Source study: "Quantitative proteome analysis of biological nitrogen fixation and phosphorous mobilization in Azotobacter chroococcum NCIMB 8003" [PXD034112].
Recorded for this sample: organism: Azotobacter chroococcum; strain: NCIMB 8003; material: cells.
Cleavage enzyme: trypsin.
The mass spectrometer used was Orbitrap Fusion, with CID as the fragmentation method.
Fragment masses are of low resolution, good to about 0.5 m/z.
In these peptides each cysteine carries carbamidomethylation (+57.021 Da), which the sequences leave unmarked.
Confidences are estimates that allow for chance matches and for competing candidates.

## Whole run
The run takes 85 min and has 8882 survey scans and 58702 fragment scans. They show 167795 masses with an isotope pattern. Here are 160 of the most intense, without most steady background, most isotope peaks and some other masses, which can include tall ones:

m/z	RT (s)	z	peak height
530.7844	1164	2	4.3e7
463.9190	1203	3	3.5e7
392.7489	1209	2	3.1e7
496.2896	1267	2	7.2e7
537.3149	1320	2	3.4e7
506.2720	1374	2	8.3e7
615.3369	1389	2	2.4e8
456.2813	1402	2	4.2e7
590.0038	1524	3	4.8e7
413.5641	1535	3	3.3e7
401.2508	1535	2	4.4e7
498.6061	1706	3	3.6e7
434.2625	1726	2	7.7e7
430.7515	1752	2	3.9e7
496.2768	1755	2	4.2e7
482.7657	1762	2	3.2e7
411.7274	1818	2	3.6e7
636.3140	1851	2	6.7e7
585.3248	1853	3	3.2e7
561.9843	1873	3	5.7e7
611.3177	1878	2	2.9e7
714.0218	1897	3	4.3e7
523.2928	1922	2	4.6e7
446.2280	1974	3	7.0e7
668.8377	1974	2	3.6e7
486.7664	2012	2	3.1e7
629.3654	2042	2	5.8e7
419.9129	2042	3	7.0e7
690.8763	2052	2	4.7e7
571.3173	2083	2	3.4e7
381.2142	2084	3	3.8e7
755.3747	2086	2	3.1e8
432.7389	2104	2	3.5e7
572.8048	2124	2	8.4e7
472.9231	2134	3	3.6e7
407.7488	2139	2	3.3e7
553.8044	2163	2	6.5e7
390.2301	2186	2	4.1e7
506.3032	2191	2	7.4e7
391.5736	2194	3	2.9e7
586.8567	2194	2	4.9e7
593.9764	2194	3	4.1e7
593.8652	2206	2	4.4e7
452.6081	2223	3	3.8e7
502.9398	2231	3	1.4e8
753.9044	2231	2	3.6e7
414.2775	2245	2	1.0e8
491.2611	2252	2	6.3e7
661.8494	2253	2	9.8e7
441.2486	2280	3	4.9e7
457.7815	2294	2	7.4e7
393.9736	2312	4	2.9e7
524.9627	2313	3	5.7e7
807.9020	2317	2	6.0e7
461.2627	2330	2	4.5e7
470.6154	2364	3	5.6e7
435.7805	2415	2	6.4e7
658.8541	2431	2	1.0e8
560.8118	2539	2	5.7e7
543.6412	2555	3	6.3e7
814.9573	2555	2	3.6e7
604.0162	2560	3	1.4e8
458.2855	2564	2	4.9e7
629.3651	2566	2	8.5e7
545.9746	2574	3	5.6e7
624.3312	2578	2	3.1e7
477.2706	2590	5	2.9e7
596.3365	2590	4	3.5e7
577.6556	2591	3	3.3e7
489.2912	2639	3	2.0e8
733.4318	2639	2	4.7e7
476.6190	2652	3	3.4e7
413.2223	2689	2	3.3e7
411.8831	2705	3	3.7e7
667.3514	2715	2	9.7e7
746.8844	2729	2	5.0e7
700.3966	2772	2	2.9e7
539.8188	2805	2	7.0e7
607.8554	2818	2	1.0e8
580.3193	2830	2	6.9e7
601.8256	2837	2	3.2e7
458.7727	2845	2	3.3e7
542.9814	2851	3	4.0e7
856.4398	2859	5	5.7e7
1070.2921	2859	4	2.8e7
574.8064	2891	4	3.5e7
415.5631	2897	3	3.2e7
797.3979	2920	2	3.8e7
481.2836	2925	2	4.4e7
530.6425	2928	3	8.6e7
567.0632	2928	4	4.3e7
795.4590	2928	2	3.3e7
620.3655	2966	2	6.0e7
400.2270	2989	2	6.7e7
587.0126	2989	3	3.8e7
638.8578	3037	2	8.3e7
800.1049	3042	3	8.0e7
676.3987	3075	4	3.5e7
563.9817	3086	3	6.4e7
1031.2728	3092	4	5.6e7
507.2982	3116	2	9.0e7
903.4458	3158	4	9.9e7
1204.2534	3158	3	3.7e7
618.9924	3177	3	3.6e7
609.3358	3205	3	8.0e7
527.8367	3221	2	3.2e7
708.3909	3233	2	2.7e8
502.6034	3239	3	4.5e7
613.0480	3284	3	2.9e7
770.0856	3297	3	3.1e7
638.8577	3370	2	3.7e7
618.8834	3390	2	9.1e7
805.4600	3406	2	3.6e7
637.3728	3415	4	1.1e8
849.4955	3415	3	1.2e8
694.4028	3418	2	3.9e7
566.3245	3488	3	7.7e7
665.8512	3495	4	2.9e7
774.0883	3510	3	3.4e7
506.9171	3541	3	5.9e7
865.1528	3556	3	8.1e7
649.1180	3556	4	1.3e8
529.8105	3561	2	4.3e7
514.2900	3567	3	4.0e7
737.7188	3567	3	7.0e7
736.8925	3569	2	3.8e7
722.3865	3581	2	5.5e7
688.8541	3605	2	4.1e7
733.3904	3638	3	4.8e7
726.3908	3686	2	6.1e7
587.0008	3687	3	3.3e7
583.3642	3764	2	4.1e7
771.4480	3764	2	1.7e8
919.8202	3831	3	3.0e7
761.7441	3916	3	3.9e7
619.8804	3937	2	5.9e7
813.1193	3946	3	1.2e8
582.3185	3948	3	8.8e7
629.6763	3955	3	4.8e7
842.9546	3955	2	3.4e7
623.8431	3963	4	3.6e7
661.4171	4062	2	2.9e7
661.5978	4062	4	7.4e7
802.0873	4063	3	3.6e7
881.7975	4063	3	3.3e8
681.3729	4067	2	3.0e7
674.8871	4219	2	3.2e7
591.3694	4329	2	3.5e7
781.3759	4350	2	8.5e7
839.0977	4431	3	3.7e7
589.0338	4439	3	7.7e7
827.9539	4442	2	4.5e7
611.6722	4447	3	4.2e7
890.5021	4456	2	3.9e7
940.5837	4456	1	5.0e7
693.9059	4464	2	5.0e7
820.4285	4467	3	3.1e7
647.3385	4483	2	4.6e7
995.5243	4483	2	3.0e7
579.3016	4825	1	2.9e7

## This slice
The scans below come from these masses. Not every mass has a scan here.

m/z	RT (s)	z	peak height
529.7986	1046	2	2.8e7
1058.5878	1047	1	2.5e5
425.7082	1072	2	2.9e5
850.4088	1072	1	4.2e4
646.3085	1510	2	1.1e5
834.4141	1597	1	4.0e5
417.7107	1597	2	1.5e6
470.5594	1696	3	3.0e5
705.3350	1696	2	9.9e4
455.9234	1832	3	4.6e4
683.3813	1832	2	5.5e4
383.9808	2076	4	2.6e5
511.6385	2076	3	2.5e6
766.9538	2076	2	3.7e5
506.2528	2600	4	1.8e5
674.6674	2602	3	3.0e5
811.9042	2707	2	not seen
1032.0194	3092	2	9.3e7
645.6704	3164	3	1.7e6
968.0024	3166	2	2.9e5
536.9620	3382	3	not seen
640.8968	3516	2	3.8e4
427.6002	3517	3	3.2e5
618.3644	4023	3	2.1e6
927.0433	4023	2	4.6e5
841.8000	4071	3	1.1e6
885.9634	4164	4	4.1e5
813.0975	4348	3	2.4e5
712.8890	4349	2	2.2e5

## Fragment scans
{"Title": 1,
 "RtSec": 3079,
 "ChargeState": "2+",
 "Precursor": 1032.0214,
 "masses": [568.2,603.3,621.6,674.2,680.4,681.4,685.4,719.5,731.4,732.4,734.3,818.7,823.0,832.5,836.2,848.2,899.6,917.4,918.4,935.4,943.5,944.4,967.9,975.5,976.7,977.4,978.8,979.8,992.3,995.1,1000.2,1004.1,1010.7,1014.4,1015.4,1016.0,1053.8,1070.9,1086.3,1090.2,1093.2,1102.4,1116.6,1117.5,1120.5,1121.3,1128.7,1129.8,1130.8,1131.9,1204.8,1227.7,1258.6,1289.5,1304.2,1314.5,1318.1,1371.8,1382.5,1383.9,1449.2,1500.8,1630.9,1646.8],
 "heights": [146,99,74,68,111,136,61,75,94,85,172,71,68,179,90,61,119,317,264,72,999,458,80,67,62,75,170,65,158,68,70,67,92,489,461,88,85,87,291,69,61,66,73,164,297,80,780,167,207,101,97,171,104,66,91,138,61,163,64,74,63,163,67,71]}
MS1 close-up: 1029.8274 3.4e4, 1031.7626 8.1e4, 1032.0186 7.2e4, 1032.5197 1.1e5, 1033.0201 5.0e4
Hits: not identified

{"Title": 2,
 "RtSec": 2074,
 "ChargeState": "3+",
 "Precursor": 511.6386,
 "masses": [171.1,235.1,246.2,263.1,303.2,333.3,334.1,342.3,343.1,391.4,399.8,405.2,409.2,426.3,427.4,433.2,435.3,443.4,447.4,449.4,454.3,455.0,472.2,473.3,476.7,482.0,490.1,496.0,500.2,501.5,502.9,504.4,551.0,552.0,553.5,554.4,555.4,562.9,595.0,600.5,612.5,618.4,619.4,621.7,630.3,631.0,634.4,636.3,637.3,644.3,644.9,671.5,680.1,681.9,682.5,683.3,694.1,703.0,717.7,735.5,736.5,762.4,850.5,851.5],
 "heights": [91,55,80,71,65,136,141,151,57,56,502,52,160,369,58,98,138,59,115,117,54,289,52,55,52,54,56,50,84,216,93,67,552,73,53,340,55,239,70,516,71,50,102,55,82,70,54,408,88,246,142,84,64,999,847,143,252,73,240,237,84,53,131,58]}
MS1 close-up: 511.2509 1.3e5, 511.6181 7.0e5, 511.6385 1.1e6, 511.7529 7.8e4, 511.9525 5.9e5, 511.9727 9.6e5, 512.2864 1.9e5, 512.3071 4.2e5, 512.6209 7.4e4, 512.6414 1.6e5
Hits:
1) GRVLKEDVQVYVK (0.99)
Interpreted peaks: 246.2 (y2); 333.3 (b6-H2O++); 342.3 (b6++); 399.8 (b7++); 409.2 (y3); 426.3 (b4); 427.4 (b4 M+1); 449.4 (b8++); 554.4 (b5 or y9++); 562.9 (b10++); 618.4 (y5-H2O); 619.4 (y5-NH3); 636.3 (y5); 637.3 (y5 M+1); 644.3 (b11++); 694.1 (b12++); 735.5 (y6); 736.5 (y6 M+1); 850.5 (y7); 851.5 (y7 M+1)

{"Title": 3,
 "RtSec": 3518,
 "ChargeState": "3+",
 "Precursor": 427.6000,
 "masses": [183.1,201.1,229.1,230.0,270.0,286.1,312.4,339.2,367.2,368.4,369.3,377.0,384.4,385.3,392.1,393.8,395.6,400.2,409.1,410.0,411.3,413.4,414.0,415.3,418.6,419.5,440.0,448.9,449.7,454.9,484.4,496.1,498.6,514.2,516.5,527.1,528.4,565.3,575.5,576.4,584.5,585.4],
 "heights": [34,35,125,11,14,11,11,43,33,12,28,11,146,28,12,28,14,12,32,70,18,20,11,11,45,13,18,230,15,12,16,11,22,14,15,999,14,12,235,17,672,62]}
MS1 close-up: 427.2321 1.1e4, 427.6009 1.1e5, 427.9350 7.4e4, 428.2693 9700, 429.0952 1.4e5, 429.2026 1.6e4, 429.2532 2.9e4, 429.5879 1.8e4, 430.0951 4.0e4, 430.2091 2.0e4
Hits:
1) IDGVELRLPLR (0.99)
Interpreted peaks: 201.1 (a2); 229.1 (b2); 384.4 (y6++); 448.9 (y7++ or b8++); 527.1 (y9++); 575.5 (y10-H2O++); 584.5 (y10++)

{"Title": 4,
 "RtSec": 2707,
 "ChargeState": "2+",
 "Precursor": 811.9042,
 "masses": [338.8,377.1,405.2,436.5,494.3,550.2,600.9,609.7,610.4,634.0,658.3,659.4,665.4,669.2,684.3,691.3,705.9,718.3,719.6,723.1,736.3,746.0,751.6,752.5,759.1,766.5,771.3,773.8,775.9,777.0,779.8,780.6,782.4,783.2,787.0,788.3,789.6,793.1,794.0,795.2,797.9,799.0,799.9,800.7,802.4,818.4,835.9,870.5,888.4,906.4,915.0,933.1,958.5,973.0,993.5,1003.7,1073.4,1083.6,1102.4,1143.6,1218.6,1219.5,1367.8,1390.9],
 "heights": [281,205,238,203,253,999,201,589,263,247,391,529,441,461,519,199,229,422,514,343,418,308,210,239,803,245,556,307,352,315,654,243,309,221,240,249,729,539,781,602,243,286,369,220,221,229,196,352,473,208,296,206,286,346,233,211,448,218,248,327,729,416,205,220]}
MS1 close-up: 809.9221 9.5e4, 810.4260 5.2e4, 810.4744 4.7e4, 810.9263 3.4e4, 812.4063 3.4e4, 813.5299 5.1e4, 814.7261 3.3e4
Hits:
1) VAAYPQSAVADPDYR (0.98)
Interpreted peaks: 377.1 (a4); 405.2 (b4); 550.2 (y4); 600.9 (y11-H2O++); 609.7 (y11++); 665.4 (y5); 691.3 (y12++); 736.3 (y6); 788.3 (b8); 818.4 (y7-NH3); 906.4 (y8); 958.5 (b10); 993.5 (y9); 1073.4 (b11); 1218.6 (y11); 1219.5 (y11 M+1)

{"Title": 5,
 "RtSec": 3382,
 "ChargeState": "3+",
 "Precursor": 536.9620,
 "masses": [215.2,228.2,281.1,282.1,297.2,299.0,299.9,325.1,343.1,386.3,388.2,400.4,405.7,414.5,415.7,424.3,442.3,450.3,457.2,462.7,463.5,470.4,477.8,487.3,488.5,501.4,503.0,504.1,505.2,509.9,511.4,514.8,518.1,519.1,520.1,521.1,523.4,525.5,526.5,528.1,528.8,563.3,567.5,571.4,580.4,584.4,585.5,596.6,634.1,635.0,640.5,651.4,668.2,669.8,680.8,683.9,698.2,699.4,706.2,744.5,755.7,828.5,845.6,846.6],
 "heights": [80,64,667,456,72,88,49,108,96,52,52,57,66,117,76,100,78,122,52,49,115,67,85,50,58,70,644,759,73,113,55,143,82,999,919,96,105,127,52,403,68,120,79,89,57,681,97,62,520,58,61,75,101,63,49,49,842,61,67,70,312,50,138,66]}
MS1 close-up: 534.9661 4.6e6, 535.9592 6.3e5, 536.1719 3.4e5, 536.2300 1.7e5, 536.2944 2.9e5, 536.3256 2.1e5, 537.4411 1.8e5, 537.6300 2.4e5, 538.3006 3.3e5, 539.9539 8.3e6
Hits:
1) VDGAVVDRSFLFQR (0.90)
Interpreted peaks: 215.2 (b2); 325.1 (b4-H2O); 343.1 (b4); 424.3 (b5-H2O); 442.3 (b5); 450.3 (y3 or b9++); 504.1 (y13+++); 514.8 (b10-H2O++); 563.3 (y4); 571.4 (b11-H2O++); 580.4 (b11++); 584.4 (y9++); 634.1 (y10++); 698.2 (y12++); 755.7 (y13++)

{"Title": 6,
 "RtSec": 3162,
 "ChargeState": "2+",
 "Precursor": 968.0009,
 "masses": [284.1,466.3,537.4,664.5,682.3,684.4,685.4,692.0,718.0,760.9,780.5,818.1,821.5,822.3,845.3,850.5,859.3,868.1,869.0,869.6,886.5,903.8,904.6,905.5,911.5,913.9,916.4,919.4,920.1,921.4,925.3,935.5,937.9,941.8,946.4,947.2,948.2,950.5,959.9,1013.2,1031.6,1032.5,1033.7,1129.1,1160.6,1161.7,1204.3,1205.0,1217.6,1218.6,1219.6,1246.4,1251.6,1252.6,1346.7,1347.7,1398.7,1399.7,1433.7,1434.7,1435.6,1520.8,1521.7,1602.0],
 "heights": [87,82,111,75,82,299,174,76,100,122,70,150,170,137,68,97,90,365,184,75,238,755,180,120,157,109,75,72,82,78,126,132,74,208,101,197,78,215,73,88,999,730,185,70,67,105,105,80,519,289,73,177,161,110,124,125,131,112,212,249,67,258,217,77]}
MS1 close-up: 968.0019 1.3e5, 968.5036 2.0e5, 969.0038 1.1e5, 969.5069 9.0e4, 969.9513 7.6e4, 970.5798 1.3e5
Hits:
1) SLTLSSEGEPLHFTTSTK (0.99)
Interpreted peaks: 284.1 (b3-H2O); 537.4 (y5); 684.4 (y6); 685.4 (y6 M+1); 760.9 (y14++); 821.5 (y7); 868.1 (y16++); 1031.6 (y9); 1032.5 (y9 M+1); 1160.6 (y10); 1217.6 (y11); 1218.6 (y11 M+1); 1251.6 (b12); 1252.6 (b12 M+1); 1346.7 (y12); 1347.7 (y12 M+1); 1398.7 (b13); 1399.7 (b13 M+1); 1433.7 (y13); 1520.8 (y14); 1521.7 (y14 M+1)

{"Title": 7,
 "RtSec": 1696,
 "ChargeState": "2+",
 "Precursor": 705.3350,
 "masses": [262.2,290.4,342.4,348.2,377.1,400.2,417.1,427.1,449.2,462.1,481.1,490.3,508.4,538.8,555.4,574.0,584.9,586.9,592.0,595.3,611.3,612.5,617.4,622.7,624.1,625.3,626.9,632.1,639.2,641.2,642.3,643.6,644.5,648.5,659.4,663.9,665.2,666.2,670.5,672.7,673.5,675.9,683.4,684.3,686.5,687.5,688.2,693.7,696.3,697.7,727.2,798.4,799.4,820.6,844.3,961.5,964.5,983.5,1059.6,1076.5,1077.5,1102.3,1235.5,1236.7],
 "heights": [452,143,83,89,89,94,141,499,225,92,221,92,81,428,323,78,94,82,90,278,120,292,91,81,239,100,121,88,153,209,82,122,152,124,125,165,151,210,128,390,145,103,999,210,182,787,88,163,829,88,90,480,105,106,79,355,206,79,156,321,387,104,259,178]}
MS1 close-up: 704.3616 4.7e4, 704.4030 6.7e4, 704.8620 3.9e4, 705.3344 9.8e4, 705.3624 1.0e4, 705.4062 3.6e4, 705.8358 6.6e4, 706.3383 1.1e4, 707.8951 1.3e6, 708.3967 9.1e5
Hits:
1) GYLDYDQKHDR (0.99)
Interpreted peaks: 342.4 (y5++); 427.1 (y3); 449.2 (b4); 538.8 (y8++); 555.4 (y4); 595.3 (y9++ or b5-NH3); 683.4 (y5); 684.3 (y5 M+1); 696.3 (prec-H2O++); 727.2 (b6); 798.4 (y6); 799.4 (y6 M+1); 961.5 (y7); 983.5 (b8); 1076.5 (y8); 1235.5 (b10); 1236.7 (b10 M+1)

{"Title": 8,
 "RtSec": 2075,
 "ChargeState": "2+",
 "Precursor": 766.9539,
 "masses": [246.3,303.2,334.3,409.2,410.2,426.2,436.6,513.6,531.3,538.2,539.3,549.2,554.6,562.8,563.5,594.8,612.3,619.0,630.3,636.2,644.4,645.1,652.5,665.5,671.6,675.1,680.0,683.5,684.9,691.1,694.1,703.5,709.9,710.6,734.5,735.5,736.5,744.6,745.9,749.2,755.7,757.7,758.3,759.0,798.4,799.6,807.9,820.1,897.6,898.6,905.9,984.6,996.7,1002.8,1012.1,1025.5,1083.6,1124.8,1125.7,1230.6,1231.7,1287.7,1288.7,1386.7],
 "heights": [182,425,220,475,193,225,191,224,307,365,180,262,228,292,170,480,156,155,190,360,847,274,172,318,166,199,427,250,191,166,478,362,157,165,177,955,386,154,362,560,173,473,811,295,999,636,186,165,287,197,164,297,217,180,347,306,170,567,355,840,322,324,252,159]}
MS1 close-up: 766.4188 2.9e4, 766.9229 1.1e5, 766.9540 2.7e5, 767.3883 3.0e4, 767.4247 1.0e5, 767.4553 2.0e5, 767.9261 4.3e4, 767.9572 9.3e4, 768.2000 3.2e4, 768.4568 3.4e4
The same neutral mass as scan 2, at another charge and at about the same time. Shared peaks include scan 2's b4, b11++, b12++, y2, y3, y5 and y6.
Hits:
1) GRVLKEDVQVYVK (0.99)
Interpreted peaks: 246.3 (y2); 409.2 (y3); 426.2 (b4); 554.6 (b5 or y9++); 636.2 (y5); 644.4 (b11++); 665.5 (b6-H2O); 683.5 (b6); 694.1 (b12++); 735.5 (y6); 736.5 (y6 M+1); 758.3 (prec-H2O++); 798.4 (b7); 799.6 (b7 M+1); 897.6 (b8); 898.6 (b8 M+1); 1025.5 (b9); 1124.8 (b10); 1125.7 (b10 M+1); 1287.7 (b11); 1288.7 (b11 M+1); 1386.7 (b12)

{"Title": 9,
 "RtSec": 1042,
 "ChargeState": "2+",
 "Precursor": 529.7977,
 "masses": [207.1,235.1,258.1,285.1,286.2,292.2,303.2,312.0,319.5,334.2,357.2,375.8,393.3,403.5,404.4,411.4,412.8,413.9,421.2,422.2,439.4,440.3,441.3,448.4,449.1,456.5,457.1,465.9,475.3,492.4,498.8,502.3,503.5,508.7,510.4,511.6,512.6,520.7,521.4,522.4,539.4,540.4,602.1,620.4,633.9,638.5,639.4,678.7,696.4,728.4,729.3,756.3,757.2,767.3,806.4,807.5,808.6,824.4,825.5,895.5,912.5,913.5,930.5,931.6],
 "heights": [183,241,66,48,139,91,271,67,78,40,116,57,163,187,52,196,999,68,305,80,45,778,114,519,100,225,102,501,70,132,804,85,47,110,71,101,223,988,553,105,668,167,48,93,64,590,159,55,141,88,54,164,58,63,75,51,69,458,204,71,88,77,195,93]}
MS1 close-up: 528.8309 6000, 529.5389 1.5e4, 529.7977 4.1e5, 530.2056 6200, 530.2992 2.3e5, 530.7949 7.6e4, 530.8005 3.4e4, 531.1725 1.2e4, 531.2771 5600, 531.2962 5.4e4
Hits:
1) YAGEVVHRK (0.99)
Interpreted peaks: 207.1 (a2); 235.1 (b2); 286.2 (y2-NH3); 292.2 (b3); 303.2 (y2); 412.8 (y7++); 421.2 (b4); 440.3 (y3); 441.3 (y3 M+1); 448.4 (y8++); 502.3 (b5-H2O); 520.7 (prec-H2O++); 539.4 (y4); 540.4 (y4 M+1); 620.4 (y5-H2O); 638.5 (y5); 639.4 (y5 M+1); 728.4 (a7); 756.3 (b7); 757.2 (b7 M+1); 806.4 (y7-H2O); 824.4 (y7); 825.5 (y7 M+1); 912.5 (b8)

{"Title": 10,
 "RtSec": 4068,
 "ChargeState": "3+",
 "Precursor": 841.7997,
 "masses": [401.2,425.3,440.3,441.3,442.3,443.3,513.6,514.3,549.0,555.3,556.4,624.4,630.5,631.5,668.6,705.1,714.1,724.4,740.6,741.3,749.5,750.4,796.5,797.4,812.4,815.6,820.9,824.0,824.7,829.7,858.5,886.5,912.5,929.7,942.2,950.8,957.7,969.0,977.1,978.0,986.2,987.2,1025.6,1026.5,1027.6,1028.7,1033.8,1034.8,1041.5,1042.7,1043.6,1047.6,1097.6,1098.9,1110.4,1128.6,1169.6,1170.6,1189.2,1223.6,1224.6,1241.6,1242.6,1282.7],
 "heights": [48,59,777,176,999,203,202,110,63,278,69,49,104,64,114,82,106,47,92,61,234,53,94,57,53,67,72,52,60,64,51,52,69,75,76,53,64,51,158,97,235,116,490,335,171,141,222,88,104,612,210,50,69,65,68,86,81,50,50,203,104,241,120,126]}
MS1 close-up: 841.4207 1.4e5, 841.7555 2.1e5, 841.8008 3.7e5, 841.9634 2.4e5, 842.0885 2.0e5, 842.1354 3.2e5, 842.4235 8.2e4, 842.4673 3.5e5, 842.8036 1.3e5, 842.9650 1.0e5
Hits: unidentified

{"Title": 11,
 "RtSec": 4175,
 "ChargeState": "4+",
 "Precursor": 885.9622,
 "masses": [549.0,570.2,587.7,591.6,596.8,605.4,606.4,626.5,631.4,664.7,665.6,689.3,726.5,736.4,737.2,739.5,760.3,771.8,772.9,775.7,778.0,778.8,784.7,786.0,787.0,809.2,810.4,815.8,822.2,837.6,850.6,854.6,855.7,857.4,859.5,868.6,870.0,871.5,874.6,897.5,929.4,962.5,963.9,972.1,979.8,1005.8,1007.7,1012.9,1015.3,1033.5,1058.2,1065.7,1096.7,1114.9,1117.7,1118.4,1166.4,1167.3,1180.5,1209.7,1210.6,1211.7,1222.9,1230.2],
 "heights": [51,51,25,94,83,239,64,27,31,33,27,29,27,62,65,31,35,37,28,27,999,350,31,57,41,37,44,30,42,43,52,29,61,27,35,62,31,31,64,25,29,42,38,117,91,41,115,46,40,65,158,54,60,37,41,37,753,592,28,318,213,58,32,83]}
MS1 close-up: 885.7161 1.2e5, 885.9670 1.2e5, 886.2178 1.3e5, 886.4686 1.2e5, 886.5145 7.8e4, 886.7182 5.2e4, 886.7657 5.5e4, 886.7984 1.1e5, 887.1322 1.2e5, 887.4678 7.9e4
Hits:
1) AKEAPASGAAGGAGIPPIPPVDFAKYGEVEEVAMSR isolated at M+1 (0.70)
Interpreted peaks: 605.4 (b15++); 778.0 (y21+++); 1166.4 (y21++); 1209.7 (b15); 1210.6 (b15 M+1)

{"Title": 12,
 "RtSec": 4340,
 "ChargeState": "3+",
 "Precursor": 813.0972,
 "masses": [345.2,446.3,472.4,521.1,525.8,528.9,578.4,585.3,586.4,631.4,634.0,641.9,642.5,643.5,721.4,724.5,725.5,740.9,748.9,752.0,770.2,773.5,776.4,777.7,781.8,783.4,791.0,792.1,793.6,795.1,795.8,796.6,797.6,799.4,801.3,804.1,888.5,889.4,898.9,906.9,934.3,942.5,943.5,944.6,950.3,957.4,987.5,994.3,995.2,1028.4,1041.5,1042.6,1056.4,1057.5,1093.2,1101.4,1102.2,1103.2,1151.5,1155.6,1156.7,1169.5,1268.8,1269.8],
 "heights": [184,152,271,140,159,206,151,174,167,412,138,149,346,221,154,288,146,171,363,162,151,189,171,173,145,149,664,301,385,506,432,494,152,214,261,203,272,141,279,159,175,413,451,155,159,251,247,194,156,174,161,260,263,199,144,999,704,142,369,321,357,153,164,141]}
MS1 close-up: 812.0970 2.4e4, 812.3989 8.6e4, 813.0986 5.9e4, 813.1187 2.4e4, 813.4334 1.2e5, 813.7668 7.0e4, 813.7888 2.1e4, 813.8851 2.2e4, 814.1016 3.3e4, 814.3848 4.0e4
Hits:
1) HVNTSSDSEVLLNVFAHELAVR (0.99)
Interpreted peaks: 345.2 (y3); 528.9 (b10++); 578.4 (y10++); 585.3 (b11++); 641.9 (b12++); 724.5 (y6); 725.5 (y6 M+1); 740.9 (y13++); 906.9 (y16++); 942.5 (y8); 950.3 (y17++); 957.4 (b9); 1041.5 (y9); 1056.4 (b10); 1057.5 (b10 M+1); 1101.4 (y20++); 1155.6 (y10); 1169.5 (b11); 1268.8 (y11); 1269.8 (y11 M+1)

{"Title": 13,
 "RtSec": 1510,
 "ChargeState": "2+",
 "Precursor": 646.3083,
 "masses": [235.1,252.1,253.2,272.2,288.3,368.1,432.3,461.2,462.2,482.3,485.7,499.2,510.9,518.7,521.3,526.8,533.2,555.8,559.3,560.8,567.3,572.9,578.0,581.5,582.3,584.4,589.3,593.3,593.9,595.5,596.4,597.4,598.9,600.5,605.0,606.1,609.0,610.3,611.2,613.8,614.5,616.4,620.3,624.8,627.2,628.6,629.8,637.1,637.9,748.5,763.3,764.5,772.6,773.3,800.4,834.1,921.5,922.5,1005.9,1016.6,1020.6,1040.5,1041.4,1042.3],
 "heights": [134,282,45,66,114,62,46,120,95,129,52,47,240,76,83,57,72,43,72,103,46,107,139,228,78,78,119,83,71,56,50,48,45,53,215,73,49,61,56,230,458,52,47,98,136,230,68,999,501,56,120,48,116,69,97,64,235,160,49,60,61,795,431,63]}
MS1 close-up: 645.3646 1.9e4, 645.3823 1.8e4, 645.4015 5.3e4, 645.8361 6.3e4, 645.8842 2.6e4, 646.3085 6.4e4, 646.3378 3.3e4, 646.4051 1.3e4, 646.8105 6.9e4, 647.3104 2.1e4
Hits:
1) HNPGNPQWADR (0.40)
Interpreted peaks: 235.1 (b2-NH3); 252.1 (b2); 272.2 (y2-H2O); 578.0 (y10++); 637.1 (prec-H2O++); 772.6 (y6); 1040.5 (y9); 1041.4 (y9 M+1)

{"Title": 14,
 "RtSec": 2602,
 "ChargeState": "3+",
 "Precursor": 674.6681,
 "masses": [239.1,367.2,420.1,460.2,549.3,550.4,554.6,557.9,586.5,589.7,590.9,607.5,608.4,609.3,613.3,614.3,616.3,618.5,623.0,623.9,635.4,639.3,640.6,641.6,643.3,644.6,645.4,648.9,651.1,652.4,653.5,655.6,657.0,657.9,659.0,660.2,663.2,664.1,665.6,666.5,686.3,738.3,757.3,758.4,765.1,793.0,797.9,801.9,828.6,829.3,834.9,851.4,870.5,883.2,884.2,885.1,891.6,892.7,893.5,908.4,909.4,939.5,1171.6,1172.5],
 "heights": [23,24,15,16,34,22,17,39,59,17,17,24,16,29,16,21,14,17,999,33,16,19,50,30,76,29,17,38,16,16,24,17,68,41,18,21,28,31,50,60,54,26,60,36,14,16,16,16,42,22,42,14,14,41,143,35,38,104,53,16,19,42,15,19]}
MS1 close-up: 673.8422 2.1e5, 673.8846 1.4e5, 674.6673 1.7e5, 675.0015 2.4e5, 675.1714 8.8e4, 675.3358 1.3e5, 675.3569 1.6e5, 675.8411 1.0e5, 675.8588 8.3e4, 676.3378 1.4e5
Hits:
1) THQNQELGPFIAHEMNR (0.99)
Interpreted peaks: 239.1 (b2); 367.2 (b3); 549.3 (y4); 557.9 (y9++); 586.5 (y10++); 609.3 (b5); 686.3 (y5); 738.3 (b6); 757.3 (y6); 758.4 (y6 M+1); 828.6 (y14++); 892.7 (y15++)

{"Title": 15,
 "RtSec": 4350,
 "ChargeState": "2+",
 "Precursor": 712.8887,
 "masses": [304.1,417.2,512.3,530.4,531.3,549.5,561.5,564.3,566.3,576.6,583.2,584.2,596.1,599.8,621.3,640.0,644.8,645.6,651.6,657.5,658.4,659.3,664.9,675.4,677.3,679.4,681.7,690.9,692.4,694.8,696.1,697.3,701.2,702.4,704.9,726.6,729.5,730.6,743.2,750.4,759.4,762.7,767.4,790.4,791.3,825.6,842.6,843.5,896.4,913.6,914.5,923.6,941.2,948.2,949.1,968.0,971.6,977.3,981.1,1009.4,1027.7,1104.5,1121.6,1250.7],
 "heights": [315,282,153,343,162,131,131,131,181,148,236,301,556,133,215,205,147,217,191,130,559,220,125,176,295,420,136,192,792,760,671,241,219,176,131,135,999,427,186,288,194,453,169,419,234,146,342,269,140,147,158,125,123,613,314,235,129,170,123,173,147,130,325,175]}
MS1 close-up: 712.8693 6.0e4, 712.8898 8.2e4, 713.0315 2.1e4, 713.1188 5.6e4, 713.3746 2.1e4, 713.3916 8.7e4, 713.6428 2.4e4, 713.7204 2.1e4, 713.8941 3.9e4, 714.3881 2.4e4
Hits:
1) AYYNALAQLIER (0.99)
Interpreted peaks: 304.1 (y2); 417.2 (y3); 512.3 (b4); 530.4 (y4); 531.3 (y4 M+1); 566.3 (b5-NH3); 583.2 (b5); 596.1 (y10++); 658.4 (y5); 659.3 (y5 M+1); 677.3 (y11++); 729.5 (y6); 730.6 (y6 M+1); 767.4 (b7); 842.6 (y7); 913.6 (y8); 1027.7 (y9); 1104.5 (b10-NH3); 1121.6 (b10); 1250.7 (b11)

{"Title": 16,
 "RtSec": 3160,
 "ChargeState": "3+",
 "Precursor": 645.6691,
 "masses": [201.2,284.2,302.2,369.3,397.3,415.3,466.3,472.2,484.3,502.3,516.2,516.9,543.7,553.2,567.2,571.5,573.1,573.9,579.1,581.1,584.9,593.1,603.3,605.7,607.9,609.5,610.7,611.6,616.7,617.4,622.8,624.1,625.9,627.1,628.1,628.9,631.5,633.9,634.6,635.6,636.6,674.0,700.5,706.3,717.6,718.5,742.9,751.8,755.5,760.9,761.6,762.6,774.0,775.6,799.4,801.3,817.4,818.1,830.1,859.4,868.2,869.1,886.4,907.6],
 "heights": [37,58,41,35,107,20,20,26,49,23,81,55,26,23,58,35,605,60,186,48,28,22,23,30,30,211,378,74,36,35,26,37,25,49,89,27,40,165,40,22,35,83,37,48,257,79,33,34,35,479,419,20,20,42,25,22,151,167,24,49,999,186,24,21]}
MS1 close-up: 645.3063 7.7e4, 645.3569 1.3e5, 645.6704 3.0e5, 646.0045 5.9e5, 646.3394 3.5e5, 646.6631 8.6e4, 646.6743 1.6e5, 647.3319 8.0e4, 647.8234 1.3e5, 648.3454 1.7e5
Hits:
1) SLTLSSEGEPLHFTTSTK (0.99)
Interpreted peaks: 201.2 (b2); 302.2 (b3); 397.3 (b4-H2O); 415.3 (b4); 484.3 (b5-H2O); 502.3 (b5); 516.2 (y9++); 573.1 (y16-H2O+++); 579.1 (y16+++); 609.5 (y11++); 674.0 (y12++); 717.6 (y13++); 760.9 (y14++); 817.4 (y15++); 868.2 (y16++)

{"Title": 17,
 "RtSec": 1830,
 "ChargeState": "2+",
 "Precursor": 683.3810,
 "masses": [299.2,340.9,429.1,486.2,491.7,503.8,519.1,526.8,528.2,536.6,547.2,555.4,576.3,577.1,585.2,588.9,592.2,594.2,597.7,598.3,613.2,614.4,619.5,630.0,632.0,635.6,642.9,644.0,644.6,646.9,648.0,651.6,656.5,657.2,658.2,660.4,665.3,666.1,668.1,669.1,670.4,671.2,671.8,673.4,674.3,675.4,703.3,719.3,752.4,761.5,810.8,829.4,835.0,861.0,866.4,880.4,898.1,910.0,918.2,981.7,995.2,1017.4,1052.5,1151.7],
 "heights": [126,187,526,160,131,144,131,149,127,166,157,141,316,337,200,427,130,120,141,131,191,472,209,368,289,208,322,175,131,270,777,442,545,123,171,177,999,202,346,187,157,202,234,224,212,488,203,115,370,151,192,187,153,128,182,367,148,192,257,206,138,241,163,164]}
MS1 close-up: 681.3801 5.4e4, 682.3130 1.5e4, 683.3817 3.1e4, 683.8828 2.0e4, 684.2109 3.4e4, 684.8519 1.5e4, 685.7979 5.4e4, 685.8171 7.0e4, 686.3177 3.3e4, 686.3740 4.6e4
Hits:
1) TLVATKFQESNK (0.99)
Interpreted peaks: 486.2 (b5); 526.8 (y9++); 576.3 (y10++); 614.4 (b6); 752.4 (y6); 761.5 (b7); 880.4 (y7); 981.7 (y8); 1052.5 (y9); 1151.7 (y10)

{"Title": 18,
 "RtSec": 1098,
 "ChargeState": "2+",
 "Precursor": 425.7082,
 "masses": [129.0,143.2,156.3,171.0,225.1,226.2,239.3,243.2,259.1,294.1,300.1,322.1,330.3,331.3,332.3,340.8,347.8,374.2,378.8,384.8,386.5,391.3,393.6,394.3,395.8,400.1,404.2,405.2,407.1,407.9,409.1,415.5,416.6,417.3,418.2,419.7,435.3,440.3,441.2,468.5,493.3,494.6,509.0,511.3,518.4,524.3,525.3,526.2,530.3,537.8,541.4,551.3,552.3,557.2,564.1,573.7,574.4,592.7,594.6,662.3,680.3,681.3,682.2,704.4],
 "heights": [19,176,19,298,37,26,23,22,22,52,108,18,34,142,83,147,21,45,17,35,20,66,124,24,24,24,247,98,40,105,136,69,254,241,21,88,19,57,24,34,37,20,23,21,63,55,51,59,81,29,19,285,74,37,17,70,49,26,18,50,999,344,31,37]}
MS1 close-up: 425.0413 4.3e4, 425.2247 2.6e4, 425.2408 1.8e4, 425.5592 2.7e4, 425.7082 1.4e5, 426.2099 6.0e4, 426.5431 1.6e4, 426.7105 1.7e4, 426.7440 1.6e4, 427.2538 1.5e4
Hits:
1) GIEEQM(+15.99)K (0.90)
Interpreted peaks: 143.2 (a2); 171.0 (b2); 294.1 (y2); 300.1 (b3); 340.8 (y5++); 404.2 (y3-H2O); 416.6 (prec-H2O++); 551.3 (y4); 552.3 (y4 M+1); 557.2 (b5); 662.3 (y5-H2O); 680.3 (y5); 681.3 (y5 M+1); 704.4 (b6)

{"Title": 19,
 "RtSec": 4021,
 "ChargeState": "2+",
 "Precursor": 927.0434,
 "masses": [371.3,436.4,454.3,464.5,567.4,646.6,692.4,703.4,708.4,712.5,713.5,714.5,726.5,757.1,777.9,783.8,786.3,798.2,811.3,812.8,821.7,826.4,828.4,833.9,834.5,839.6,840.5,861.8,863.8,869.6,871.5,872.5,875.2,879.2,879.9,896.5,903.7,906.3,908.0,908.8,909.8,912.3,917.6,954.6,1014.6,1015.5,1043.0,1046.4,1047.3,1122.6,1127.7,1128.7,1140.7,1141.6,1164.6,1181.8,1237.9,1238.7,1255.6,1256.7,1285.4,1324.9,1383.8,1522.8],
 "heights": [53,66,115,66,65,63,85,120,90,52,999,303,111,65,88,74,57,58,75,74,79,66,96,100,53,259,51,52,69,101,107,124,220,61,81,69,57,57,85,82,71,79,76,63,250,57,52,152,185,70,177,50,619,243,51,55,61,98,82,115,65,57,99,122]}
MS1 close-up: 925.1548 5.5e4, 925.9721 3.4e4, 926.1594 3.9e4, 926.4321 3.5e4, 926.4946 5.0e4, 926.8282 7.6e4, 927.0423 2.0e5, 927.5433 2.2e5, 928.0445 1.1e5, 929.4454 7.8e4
Hits:
1) VSLGLKQLGEDPWVAIK (0.99)
Interpreted peaks: 692.4 (y12++); 708.4 (b7-H2O); 713.5 (y6); 714.5 (y6 M+1); 726.5 (b7); 821.7 (b8-H2O); 828.4 (y7); 833.9 (y15++); 839.6 (b8); 840.5 (b8 M+1); 896.5 (b9); 1014.6 (y9); 1015.5 (y9 M+1); 1122.6 (b11-H2O); 1127.7 (y10); 1128.7 (y10 M+1); 1140.7 (b11); 1141.6 (b11 M+1); 1238.7 (y11-NH3); 1255.6 (y11); 1383.8 (y12); 1522.8 (b14)

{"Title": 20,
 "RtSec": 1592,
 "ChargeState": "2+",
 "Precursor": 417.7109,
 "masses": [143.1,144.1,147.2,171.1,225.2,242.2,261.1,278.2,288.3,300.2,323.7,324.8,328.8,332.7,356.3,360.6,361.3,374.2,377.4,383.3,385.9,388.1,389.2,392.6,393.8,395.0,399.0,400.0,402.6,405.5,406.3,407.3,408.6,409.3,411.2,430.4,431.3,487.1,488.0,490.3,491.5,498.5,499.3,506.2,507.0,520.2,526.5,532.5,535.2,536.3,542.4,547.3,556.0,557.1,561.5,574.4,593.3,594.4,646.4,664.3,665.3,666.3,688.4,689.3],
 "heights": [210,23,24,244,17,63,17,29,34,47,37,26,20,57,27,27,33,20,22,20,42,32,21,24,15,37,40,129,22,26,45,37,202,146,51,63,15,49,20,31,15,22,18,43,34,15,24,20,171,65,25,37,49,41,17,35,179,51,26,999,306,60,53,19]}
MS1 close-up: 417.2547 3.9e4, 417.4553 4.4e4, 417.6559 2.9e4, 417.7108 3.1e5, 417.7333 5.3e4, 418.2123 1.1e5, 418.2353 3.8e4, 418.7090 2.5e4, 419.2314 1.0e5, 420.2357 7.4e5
Compared with scan 18, this peptide measures about 15.99 Da lighter. The peaks in common include scan 18's b2 and b3. Moved by the same mass: scan 18's b6 to 688.4, y2 to 278.2, y4 to 535.2, y5 to 664.3.
Hits:
1) GIEEQMK (0.99)
Interpreted peaks: 143.1 (a2); 147.2 (y1); 171.1 (b2); 278.2 (y2); 300.2 (b3); 406.3 (y3); 408.6 (prec-H2O++); 411.2 (b4-H2O); 535.2 (y4); 536.3 (y4 M+1); 646.4 (y5-H2O); 664.3 (y5); 665.3 (y5 M+1); 688.4 (b6); 689.3 (b6 M+1)

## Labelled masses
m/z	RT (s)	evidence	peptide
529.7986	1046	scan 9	YAGEVVHRK
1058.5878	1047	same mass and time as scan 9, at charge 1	YAGEVVHRK
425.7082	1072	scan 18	GIEEQM(+15.99)K
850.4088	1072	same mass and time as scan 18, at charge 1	GIEEQM(+15.99)K
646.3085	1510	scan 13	HNPGNPQWADR (only a guess)
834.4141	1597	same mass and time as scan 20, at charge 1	GIEEQMK
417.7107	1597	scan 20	GIEEQMK
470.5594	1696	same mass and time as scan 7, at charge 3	GYLDYDQKHDR
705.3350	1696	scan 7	GYLDYDQKHDR
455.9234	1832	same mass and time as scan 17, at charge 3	TLVATKFQESNK
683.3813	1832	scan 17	TLVATKFQESNK
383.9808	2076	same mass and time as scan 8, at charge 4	GRVLKEDVQVYVK
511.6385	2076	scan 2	GRVLKEDVQVYVK
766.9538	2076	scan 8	GRVLKEDVQVYVK
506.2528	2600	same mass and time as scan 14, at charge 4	THQNQELGPFIAHEMNR
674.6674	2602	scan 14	THQNQELGPFIAHEMNR
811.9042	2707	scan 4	VAAYPQSAVADPDYR
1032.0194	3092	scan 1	not assigned
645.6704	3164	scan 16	SLTLSSEGEPLHFTTSTK
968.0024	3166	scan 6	SLTLSSEGEPLHFTTSTK
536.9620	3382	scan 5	VDGAVVDRSFLFQR
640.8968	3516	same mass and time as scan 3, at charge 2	IDGVELRLPLR
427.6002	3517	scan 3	IDGVELRLPLR
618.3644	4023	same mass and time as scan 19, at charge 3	VSLGLKQLGEDPWVAIK
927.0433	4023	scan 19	VSLGLKQLGEDPWVAIK
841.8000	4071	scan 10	not assigned
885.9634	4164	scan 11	AKEAPASGAAGGAGIPPIPPVDFAKYGEVEEVAMSR isolated at M+1 (uncertain)
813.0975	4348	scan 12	HVNTSSDSEVLLNVFAHELAVR
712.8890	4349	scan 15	AYYNALAQLIER